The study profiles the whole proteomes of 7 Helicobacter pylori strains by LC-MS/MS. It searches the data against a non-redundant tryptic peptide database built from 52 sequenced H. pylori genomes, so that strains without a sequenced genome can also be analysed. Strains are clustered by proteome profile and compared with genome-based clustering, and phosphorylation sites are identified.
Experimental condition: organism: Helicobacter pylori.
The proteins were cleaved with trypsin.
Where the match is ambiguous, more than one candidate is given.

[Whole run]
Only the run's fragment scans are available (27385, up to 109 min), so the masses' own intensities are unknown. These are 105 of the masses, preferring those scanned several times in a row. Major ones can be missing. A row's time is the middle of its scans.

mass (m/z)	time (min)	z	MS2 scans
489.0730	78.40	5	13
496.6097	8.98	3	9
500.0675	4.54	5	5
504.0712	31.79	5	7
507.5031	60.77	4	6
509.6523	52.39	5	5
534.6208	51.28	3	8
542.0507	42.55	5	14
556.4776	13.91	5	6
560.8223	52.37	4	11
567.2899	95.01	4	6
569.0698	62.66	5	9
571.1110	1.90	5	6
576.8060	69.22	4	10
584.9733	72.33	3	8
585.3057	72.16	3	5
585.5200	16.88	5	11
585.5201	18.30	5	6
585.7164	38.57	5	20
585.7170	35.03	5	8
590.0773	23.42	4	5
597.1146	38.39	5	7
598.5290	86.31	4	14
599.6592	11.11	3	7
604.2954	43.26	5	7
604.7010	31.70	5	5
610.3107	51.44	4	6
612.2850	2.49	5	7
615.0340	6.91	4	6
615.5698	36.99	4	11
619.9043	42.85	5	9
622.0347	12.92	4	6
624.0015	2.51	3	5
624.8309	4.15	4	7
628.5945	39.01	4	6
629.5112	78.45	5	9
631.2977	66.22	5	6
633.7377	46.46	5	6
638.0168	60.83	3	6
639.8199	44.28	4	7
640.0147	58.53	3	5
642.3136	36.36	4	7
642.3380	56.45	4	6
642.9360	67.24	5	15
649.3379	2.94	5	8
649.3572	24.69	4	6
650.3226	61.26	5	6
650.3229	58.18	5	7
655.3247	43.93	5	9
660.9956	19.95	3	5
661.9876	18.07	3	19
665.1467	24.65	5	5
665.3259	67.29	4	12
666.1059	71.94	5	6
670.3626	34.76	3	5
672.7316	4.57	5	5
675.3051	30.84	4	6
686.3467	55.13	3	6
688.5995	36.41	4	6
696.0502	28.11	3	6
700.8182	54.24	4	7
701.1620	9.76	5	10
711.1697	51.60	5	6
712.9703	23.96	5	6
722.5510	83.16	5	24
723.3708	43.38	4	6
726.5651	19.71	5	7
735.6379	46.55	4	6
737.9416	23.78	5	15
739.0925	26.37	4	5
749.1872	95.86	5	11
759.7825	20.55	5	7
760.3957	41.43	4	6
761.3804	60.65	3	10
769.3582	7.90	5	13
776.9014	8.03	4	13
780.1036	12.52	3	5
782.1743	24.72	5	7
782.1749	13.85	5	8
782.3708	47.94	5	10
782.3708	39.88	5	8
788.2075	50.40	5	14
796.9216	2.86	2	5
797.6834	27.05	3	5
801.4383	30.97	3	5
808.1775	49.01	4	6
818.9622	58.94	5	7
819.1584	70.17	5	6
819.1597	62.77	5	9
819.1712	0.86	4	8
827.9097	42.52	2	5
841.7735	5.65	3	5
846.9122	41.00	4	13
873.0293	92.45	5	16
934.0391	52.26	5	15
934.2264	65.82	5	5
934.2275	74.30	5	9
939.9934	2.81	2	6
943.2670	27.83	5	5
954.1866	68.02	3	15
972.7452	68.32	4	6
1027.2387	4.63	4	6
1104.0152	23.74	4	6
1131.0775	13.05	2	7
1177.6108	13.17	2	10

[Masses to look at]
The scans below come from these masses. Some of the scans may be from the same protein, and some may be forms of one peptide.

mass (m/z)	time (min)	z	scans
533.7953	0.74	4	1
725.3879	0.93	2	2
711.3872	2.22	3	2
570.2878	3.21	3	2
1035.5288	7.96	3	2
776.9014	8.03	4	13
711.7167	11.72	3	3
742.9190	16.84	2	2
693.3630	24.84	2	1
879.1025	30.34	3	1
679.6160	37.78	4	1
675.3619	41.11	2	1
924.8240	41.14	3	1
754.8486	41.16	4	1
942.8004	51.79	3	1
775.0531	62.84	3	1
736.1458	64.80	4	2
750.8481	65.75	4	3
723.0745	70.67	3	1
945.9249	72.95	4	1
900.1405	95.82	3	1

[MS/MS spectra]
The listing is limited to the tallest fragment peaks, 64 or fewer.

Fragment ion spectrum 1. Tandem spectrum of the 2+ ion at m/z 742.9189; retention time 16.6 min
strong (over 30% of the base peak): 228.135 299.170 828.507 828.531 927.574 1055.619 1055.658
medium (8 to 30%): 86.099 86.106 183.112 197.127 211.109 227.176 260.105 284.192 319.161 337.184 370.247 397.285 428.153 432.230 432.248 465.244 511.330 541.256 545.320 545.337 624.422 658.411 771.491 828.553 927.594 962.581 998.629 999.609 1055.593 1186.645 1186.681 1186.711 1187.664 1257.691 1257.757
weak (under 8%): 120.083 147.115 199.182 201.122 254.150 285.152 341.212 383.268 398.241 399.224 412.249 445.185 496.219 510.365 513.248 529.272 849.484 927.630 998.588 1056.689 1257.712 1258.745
Candidate peptides: {"LNAMGAVGLILLGDK": "99%"}
Labelled peaks:
immonium L/I	86.099
y1	147.115
LI-28 internal	199.182
b2-17	211.109
LI internal	227.176
b2	228.135
AMG internal	260.105
b3	299.170
y3	319.161
VGLI internal	383.268
LLGD internal	399.224
y4	432.248
y5	545.337
y6	658.411
y7	771.491
y8	828.507
y9	927.594
y10	998.629
y11	1055.658
y12	1186.681
y13	1257.712

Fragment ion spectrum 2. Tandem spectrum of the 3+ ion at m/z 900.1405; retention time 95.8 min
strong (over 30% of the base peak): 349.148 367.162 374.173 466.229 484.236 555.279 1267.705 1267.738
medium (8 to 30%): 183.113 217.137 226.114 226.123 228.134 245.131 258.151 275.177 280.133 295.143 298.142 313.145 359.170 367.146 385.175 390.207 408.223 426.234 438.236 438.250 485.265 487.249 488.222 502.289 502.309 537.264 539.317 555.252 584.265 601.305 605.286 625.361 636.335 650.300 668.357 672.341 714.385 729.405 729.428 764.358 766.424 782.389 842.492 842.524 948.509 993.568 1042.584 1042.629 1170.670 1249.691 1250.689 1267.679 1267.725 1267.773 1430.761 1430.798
Candidate peptides: {"(-17.03)-QVSSVALNPFELYPQSLINLNIQK": "99%"}
Labelled peaks:
a2	183.113
LN internal	228.134
PF internal	245.131
y2	275.177
b3-18	280.133
b3	298.142
NPF internal	359.170
b4-18	367.162
PFE internal	374.173
b4	385.175
PQSL internal	426.234
b5-18	466.229
b5	484.236
y4-17	485.265
y4	502.289
b6-18	537.264
PQSLI internal	539.317
b6	555.279
y11-18^2	625.361
b7	668.357
y6	729.428
b8	782.389
y7	842.524
y9	1042.629
y10	1170.670
y11-17	1250.689
y11	1267.738
y12	1430.798

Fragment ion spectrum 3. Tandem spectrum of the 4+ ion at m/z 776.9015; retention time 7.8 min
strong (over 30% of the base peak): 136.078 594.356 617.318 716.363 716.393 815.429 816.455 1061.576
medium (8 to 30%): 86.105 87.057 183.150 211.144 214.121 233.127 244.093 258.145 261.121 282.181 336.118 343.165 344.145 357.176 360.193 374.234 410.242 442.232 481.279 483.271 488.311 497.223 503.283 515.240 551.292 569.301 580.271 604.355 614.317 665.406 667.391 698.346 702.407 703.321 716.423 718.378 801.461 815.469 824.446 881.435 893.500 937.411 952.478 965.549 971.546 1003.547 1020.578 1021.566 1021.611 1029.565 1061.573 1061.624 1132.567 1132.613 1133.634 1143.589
Candidate peptides: {"SALNEVPIVYNQTSTQNIAPYVVDEVLK": "90%"}
Labelled peaks:
immonium Y	136.078
VDE internal	344.145
LNE internal	357.176
y4	488.311
b5-18	497.223
b5	515.240
b6	614.317
y6	702.407
PYVVDE internal	703.321
y7	801.461
b8	824.446
y9	1061.576
y20-17^2	1132.567
y10	1132.613
Probable co-eluting peptide: APLAQIAINAGYDGGVVVNEVQK/3 at m/z 776.07, with b3 282.181, y3 374.234, b6 594.356, y5 617.318, y9 971.546, b11 1020.578, y11 1143.589

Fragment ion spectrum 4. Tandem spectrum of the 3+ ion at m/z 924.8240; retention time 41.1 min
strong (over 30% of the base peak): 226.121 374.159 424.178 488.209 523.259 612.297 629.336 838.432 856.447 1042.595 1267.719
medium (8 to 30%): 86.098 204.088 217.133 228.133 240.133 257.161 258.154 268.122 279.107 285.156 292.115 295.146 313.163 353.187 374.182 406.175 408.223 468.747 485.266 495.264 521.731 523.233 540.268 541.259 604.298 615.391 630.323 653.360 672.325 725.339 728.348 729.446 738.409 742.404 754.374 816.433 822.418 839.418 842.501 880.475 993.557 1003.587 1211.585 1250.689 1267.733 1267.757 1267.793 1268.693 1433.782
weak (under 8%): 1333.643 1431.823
Candidate peptides: {"(+57.02)-QVSSVALNPFELYPQSLINLNIQK": "25%", "other": "75%"}
Labelled peaks:
immonium L/I	86.098
a2	257.161
b2	285.156
y4-17	485.266
NPFE internal	488.209
b5-18	540.268
b5-17	541.259
b6-17	612.297
y5	615.391
b6	629.336
PQSLIN internal	653.360
b7	742.404
b8-18	838.432
b8-17	839.418
y7	842.501
b8	856.447
b11-18	1211.585
y11-17	1250.689
y11	1267.733

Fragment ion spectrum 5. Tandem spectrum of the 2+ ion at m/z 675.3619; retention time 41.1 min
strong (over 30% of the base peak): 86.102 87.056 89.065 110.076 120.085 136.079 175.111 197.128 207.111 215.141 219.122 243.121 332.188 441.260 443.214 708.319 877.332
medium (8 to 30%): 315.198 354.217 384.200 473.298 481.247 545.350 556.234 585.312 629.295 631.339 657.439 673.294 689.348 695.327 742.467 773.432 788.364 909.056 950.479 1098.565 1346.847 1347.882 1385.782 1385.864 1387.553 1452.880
Candidate peptides: no reliable match

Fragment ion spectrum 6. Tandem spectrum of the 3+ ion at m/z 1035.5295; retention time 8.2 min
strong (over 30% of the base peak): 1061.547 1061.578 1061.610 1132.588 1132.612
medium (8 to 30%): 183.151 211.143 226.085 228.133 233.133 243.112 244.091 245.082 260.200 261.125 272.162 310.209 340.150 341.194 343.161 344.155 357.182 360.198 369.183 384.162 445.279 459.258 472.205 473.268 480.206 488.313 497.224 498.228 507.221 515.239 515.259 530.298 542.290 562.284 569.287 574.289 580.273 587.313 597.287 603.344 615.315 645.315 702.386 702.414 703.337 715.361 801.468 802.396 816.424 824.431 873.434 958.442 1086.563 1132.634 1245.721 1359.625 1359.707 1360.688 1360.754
The same neutral mass as scan 3, at another charge and at about the same time. Shared peaks include scan 3's b5, y4, y6, y7, y9 and y10.
Candidate peptides: {"SALNEVPIVYNQTSTQNIAPYVVDEVLK": "90%"}
Labelled peaks:
y2	260.200
b3	272.162
LNE internal	357.182
b4-17	369.183
y4	488.313
b5-17	498.228
YNQT internal	507.221
b5	515.239
PYVVD internal	574.289
b6-17	597.287
y5	603.344
y6	702.414
PYVVDE internal	703.337
y7	801.468
y9	1061.578
b10	1086.563
y20-17^2	1132.588
y10	1132.634
y11	1245.721

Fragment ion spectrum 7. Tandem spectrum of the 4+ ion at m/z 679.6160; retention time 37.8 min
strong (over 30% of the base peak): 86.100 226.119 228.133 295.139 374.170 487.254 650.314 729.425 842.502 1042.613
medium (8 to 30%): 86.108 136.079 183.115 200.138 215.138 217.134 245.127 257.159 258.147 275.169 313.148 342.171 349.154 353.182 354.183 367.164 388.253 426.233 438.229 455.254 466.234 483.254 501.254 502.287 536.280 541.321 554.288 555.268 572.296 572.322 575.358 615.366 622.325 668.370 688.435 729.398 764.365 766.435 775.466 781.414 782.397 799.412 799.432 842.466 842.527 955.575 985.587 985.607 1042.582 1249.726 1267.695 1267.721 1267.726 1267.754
Compared with scan 2, this peptide measures about 17.04 Da heavier. The peaks in common include scan 2's y2, y4, y6, y9 and y11. Shifted by that mass: scan 2's b8 to 799.432.
Candidate peptides: {"QVSSVALNPFELYPQSLINLNIQK": "90%"}
Labelled peaks:
immonium Y	136.079
a2	200.138
PF-28 internal	217.134
b2	228.133
PF internal	245.127
y2-18	257.159
y2-17	258.147
y2	275.169
PQS-18 internal	295.139
PQS internal	313.148
PFE internal	374.170
y3	388.253
PQSL internal	426.233
b5-18	483.254
PFEL internal	487.254
b5	501.254
y4	502.287
b6-18	554.288
b6-17	555.268
b6	572.296
y5	615.366
PFELY internal	650.314
b7-17	668.370
y6	729.425
b8-18	781.414
b8-17	782.397
b8	799.432
y7	842.502
y8	955.575
y9	1042.613
y11-18	1249.726
y11	1267.726

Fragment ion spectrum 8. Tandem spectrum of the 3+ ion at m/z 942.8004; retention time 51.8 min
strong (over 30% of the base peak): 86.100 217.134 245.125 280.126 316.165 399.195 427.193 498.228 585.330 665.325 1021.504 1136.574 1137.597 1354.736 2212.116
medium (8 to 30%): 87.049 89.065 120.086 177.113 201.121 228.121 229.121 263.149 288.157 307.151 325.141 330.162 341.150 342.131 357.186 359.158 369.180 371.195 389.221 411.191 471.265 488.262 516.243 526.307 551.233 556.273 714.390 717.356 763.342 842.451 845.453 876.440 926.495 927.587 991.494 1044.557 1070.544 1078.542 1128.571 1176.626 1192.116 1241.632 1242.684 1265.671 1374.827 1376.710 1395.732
Candidate peptides: {"EAPFAVGLFAGEMLEKPNFLSASLC(+57.02)K": "60%", "other": "40%"}
Labelled peaks:
y4-18^2	245.125
b3-18	280.126
APF internal	316.165
b4-18	427.193
b5-18	498.228
b5	516.243
y6	665.325
y18^2	1021.504
y10	1136.574
y20	2212.116

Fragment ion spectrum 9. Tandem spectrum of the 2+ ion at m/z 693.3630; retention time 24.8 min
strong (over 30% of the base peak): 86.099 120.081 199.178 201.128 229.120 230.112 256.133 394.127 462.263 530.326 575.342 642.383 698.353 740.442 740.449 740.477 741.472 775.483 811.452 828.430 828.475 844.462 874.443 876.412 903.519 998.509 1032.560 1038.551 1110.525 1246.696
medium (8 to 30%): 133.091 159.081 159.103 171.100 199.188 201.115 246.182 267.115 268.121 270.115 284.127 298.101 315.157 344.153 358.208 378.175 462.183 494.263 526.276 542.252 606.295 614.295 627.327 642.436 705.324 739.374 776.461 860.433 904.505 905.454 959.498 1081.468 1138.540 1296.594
Candidate peptides: {"SM(+15.99)INILATFFGR": "90%"}
Labelled peaks:
immonium F	120.081
y4	526.276
y5	627.327
y6	698.353
y7	811.452

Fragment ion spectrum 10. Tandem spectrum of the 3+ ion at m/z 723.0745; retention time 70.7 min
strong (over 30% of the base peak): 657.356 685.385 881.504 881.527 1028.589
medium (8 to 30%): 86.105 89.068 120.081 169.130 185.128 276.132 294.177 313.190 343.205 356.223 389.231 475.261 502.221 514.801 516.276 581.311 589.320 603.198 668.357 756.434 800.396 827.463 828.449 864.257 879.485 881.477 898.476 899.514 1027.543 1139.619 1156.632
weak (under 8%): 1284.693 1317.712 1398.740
Candidate peptides: {"PIEGFLVAAIQFPVPIVNSR": "90%"}
Labelled peaks:
immonium F	120.081
y6^2	343.205
y4	475.261
y9^2	514.801
b6	657.356
b7	756.434
b8	827.463
y8	881.527
y9	1028.589
y10-17	1139.619
y10	1156.632

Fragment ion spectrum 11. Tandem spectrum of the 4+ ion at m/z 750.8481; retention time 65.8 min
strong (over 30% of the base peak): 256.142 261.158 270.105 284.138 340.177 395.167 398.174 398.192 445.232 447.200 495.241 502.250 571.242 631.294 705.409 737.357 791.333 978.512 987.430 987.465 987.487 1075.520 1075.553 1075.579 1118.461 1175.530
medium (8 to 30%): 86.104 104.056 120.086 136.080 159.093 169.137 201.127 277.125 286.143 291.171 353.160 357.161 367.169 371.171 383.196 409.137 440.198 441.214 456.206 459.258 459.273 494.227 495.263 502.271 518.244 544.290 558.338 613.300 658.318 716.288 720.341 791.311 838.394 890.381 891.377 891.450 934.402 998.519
Candidate peptides: {"LFPWNPIEPWYPGDLGMPVC(+57.02)EGPGGSK": "90%"}
Labelled peaks:
immonium W	159.093
b2	261.158
PGD internal	270.105
y3	291.171
PVC(+57.02) internal	357.161
y5	445.232
PWY internal	447.200
y10^2	494.227
y6	502.271
b4	544.290
y7-18	613.300
y7	631.294
PWNPIE internal	737.357
y8	791.333
y10	987.465
y12	1175.530

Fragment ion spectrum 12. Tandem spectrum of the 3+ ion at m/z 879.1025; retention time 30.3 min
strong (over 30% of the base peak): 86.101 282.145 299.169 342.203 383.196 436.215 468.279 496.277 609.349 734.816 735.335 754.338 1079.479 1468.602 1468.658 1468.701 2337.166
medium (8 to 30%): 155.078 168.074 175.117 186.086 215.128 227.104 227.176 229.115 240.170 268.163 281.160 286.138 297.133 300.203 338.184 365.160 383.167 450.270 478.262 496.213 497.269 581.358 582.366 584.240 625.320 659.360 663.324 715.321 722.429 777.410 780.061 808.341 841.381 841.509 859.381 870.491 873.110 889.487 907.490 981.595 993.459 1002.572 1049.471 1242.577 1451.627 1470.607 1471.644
Candidate peptides: {"QGLPGLDLIIFPEYSTHGIMYDR": "90%"}
Labelled peaks:
b2-18	168.074
y1	175.117
b2	186.086
y3^2	227.104
GLP internal	268.163
b3-18	281.160
b3-17	282.145
GLD internal	286.138
b3	299.169
LDL internal	342.203
STHG internal	383.167
b5-17	436.215
y4	584.240
y12^2	734.816
y6	754.338
b8-17	777.410
p-18^3	873.110
b10-18	1002.572
y9	1079.479
y10	1242.577
y12-17	1451.627
y12	1468.658
y20	2337.166

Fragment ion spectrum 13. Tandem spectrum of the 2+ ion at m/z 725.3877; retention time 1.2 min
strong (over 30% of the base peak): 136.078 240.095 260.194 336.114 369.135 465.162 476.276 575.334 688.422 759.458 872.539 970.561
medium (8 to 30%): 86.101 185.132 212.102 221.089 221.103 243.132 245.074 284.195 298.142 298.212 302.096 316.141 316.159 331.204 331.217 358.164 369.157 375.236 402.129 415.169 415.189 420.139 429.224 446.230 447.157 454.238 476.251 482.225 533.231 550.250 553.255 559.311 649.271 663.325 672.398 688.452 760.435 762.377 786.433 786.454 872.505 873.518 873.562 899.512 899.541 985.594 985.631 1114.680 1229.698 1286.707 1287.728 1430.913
Candidate peptides: {"YGDEIIAIVTDLK": "99%"}
Labelled peaks:
immonium Y	136.078
b2	221.089
y2	260.194
AIV internal	284.195
IIA internal	298.212
GDE internal	302.096
b3	336.114
b4-18	447.157
b4	465.162
y4	476.276
y5	575.334
y6	688.422
y7	759.458
b7	762.377
y8	872.539
y9	985.631
y10	1114.680
y11	1229.698
y12	1286.707

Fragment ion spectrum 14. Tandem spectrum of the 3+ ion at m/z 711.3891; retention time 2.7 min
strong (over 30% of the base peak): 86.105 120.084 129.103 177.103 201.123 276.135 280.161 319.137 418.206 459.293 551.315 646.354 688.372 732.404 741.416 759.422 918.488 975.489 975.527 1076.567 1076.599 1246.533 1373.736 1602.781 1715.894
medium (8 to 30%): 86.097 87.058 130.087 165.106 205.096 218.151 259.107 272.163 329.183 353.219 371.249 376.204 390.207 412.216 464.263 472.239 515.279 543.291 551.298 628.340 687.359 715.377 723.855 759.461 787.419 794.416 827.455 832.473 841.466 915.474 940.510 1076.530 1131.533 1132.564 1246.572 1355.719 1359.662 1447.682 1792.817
Candidate peptides: {"FQVISALPSLTGSVC(+57.02)LLQAK": "90%"}
Labelled peaks:
immonium L/I	86.097
y1-18	129.103
y1-17	130.087
y2-17	201.123
y2	218.151
b2-17	259.107
b2	276.135
y3-17	329.183
y4	459.293
b6-18	628.340
b6	646.354
y6-17	715.377
y6	732.404
b7-18	741.416
y9	975.527
y10	1076.567
y13-18	1355.719
y13	1373.736

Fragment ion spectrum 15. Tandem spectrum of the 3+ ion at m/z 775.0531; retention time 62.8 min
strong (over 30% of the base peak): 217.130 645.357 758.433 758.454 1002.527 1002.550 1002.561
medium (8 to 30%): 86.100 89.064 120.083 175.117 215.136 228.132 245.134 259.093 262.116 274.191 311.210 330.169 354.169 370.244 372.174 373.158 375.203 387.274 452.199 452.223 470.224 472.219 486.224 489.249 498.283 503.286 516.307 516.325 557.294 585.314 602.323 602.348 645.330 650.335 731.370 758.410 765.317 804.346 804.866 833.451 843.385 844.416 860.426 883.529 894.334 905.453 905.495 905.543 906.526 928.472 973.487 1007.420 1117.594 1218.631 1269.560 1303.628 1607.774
Candidate peptides: {"LDQKNESFNVEKSSDLQSVR": "25%", "YAGVDDLSKVGLSREQELTSR": "20%", "other": "55%"}
More than one sequence is compatible with the scan.
Labelled peaks for the first candidate:
immonium F	120.083
y1	175.117
y2	274.191
y9-17	1002.527

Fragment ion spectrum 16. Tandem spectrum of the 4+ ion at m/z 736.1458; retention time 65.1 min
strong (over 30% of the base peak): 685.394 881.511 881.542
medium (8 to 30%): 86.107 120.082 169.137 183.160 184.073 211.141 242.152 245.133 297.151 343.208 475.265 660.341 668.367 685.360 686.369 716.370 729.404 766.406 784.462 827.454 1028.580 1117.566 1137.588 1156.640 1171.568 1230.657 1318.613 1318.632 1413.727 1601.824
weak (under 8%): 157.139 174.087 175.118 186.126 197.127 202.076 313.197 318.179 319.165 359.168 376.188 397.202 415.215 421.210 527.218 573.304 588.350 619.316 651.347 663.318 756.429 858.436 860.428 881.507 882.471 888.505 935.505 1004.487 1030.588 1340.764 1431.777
Candidate peptides: {"(+57.02)-GSIGSMGKPIEGFLVAAIQFPVPIVNSR": "35%", "other": "65%"}
Labelled peaks:
immonium F	120.082
a2	174.087
y1	175.118
b2-18	184.073
PV internal	197.127
PI internal	211.141
b3-18	297.151
GFL internal	318.179
y6^2	343.208
y3-17	359.168
y3	376.188
PIEG internal	397.202
y4	475.265
y5	588.350
y6-17	668.367
y6	685.394
b14^2	716.370
y7	784.462
y8	881.511
y9	1028.580
y10	1156.640
b12	1171.568
b13	1318.632
y12	1340.764
b14-18	1413.727
b16	1601.824

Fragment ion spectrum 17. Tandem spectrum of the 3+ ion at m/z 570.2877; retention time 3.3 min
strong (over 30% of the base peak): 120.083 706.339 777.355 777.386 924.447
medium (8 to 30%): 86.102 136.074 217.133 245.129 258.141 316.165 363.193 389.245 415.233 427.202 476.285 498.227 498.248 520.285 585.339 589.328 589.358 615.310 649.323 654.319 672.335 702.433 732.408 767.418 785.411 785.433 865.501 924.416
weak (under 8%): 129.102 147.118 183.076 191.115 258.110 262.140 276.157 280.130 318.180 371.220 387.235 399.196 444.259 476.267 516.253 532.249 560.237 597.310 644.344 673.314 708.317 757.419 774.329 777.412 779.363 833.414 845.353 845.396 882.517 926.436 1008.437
Candidate peptides: {"EAPFAVGLFAGEMLEK": "99%"}
Labelled peaks:
immonium F	120.083
y1-18	129.102
b2-18	183.076
PF-28 internal	217.133
PF internal	245.129
AGE internal	258.110
y2-18	258.141
y2	276.157
b3-18	280.130
y5-18^2	316.165
FAV internal	318.180
y3	389.245
PFAV internal	415.233
b4-18	427.202
b5-18	498.227
b5	516.253
y4	520.285
PFAVGL internal	585.339
y11^2	597.310
b6	615.310
a7	644.344
y5	649.323
b7-18	654.319
b7	672.335
y6	706.339
a8	757.419
b8-18	767.418
y7	777.386
b8	785.411
y8	924.447

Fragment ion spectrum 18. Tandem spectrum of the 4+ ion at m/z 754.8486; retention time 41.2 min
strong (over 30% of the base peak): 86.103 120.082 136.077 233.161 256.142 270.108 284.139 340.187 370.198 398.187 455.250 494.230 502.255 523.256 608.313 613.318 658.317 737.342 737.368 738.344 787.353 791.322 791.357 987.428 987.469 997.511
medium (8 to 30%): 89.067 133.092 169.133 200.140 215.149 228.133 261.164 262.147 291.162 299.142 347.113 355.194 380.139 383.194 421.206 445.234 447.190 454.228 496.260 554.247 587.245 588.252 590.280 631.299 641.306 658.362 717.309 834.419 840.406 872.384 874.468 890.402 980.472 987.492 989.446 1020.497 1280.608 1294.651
Against scan 11, this peptide measures about 16.00 Da heavier. Shared peaks include scan 11's b2, y5, y7, y8, y10 and y10^2.
Candidate peptides: {"LFPWNPIEPWYPGDLGM(+15.99)PVC(+57.02)EGPGGSK": "90%"}
Labelled peaks:
immonium F	120.082
immonium Y	136.077
a2	233.161
b2	261.164
PGD internal	270.108
y3	291.162
PIE internal	340.187
PGDL internal	383.194
y5	445.234
NPIE internal	454.228
y10^2	494.230
y6	502.255
y12-18^2	587.245
PWNPI internal	608.313
y7	631.299
b5-17	641.306
b6-18	737.368
y16^2	787.353
y8	791.322
y9-18	872.384
y9	890.402
b8-17	980.472
y10	987.469
b8	997.511

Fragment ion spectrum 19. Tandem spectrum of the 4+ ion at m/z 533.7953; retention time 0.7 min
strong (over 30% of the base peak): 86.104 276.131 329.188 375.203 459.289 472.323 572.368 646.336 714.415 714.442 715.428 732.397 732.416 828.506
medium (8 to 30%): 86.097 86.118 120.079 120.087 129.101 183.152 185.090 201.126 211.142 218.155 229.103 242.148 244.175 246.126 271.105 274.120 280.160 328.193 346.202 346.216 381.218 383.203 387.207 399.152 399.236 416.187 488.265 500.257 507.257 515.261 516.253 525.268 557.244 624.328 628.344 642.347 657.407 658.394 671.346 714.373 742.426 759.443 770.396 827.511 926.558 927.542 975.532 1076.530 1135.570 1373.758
Same neutral mass as scan 14, at another charge, but 2 min earlier. The peaks in common include that scan's b2, y4, y6, y9 and y13.
Candidate peptides: {"FQVISALPSLTGSVC(+57.02)LLQAK": "90%"}
Labelled peaks:
immonium L/I	86.097
immonium F	120.079
y1-18	129.101
y2-17	201.126
b2	276.131
y3-17	329.188
y3	346.202
b3	375.203
C(+57.02)LL internal	387.207
y4	459.289
y9^2	488.265
C(+57.02)LLQ internal	515.261
y5	572.368
b6-18	628.344
y6	732.416
b7-17	742.426
b7	759.443
y9	975.532
y13	1373.758

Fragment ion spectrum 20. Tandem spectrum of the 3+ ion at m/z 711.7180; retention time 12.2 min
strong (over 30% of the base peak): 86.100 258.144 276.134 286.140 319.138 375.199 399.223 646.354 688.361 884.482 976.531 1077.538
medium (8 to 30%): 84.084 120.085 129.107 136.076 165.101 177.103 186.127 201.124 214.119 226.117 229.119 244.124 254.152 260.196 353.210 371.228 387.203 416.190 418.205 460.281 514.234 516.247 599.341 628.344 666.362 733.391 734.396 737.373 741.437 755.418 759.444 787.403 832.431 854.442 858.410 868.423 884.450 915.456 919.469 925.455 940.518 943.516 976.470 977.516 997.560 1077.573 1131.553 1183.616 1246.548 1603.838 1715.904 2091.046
Candidate peptides: none found

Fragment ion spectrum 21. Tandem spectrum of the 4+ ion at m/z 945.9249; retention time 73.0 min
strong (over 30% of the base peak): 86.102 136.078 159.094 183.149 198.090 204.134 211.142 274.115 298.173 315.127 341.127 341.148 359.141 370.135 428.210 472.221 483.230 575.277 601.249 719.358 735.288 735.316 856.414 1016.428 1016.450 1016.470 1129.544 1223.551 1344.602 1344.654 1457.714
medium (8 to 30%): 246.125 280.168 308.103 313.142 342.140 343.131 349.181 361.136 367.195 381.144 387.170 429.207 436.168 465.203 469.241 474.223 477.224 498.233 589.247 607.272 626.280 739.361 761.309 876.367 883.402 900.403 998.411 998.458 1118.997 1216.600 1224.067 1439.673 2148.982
Candidate peptides: {"IGEQFC(+57.02)PTC(+57.02)LEPISSMSASDIISQIC(+57.02)HLEENSK": "90%"}
Labelled peaks:
GEQ internal	315.127
C(+57.02)PT-18 internal	341.127
C(+57.02)PT internal	359.141
SASD internal	361.136
b4	428.210
QFC(+57.02) internal	436.168
PTC(+57.02)L internal	472.221
y4	477.224
b5	575.277
y5-17	589.247
y6	719.358
b6	735.316
y7	856.414
y8	1016.450
y9	1129.544
y11	1344.602
y24^2	1344.654
y12-18	1439.673
y12	1457.714
y19	2148.982

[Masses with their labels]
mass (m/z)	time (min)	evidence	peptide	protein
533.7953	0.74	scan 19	FQVISALPSLTGSVC(+57.02)LLQAK	tpx
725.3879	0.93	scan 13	YGDEIIAIVTDLK	RelA/SpoT family protein (A0ABD7CC42)
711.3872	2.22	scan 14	FQVISALPSLTGSVC(+57.02)LLQAK	tpx
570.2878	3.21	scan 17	EAPFAVGLFAGEMLEK	pta
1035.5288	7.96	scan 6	SALNEVPIVYNQTSTQNIAPYVVDEVLK	Penicillin-binding protein (A0A2T6VQ77)
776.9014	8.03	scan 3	SALNEVPIVYNQTSTQNIAPYVVDEVLK	Penicillin-binding protein (A0A2T6VQ77)
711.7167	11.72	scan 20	no label	-
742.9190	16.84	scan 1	LNAMGAVGLILLGDK	pta
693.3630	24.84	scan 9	SM(+15.99)INILATFFGR	RelA/SpoT family protein (A0ABD7CC42)
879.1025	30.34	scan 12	QGLPGLDLIIFPEYSTHGIMYDR	amiE
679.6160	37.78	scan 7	QVSSVALNPFELYPQSLINLNIQK	glmM
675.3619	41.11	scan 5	no label	-
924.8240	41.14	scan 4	(+57.02)-QVSSVALNPFELYPQSLINLNIQK (only a guess)	glmM, if the peptide is right
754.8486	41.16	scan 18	LFPWNPIEPWYPGDLGM(+15.99)PVC(+57.02)EGPGGSK	amiF
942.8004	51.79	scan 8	EAPFAVGLFAGEMLEKPNFLSASLC(+57.02)K (uncertain)	pta, if the peptide is right
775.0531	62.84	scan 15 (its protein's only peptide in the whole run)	LDQKNESFNVEKSSDLQSVR (only a guess)	cagA, if the peptide is right (rests on one peptide)
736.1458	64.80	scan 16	(+57.02)-GSIGSMGKPIEGFLVAAIQFPVPIVNSR (only a guess)	amiF, if the peptide is right
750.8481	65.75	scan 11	LFPWNPIEPWYPGDLGMPVC(+57.02)EGPGGSK	amiF
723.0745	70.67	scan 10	PIEGFLVAAIQFPVPIVNSR	amiF
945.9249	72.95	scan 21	IGEQFC(+57.02)PTC(+57.02)LEPISSMSASDIISQIC(+57.02)HLEENSK	a variant or close relative of uvrA
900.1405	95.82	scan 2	(-17.03)-QVSSVALNPFELYPQSLINLNIQK	glmM

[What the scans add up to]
- Scans 1 and 17: 2 peptides of Phosphate acetyltransferase (pta, A0AAE7PEX6). These scans cover residues 146-161 and 227-241 of its 555 residues. Scan 8 may belong here too.
- Scans 9 and 13: 2 peptides of RelA/SpoT family protein (HGK51_03790, A0ABD7CC42). These scans cover residues 515-526 and 645-657 of its 776 residues.
- Scans 10, 11 and 18: 2 peptides of Formamidase (amiF, O25836). These scans cover residues 10-29 and 134-160 of its 334 residues. Scan 16 may belong here too.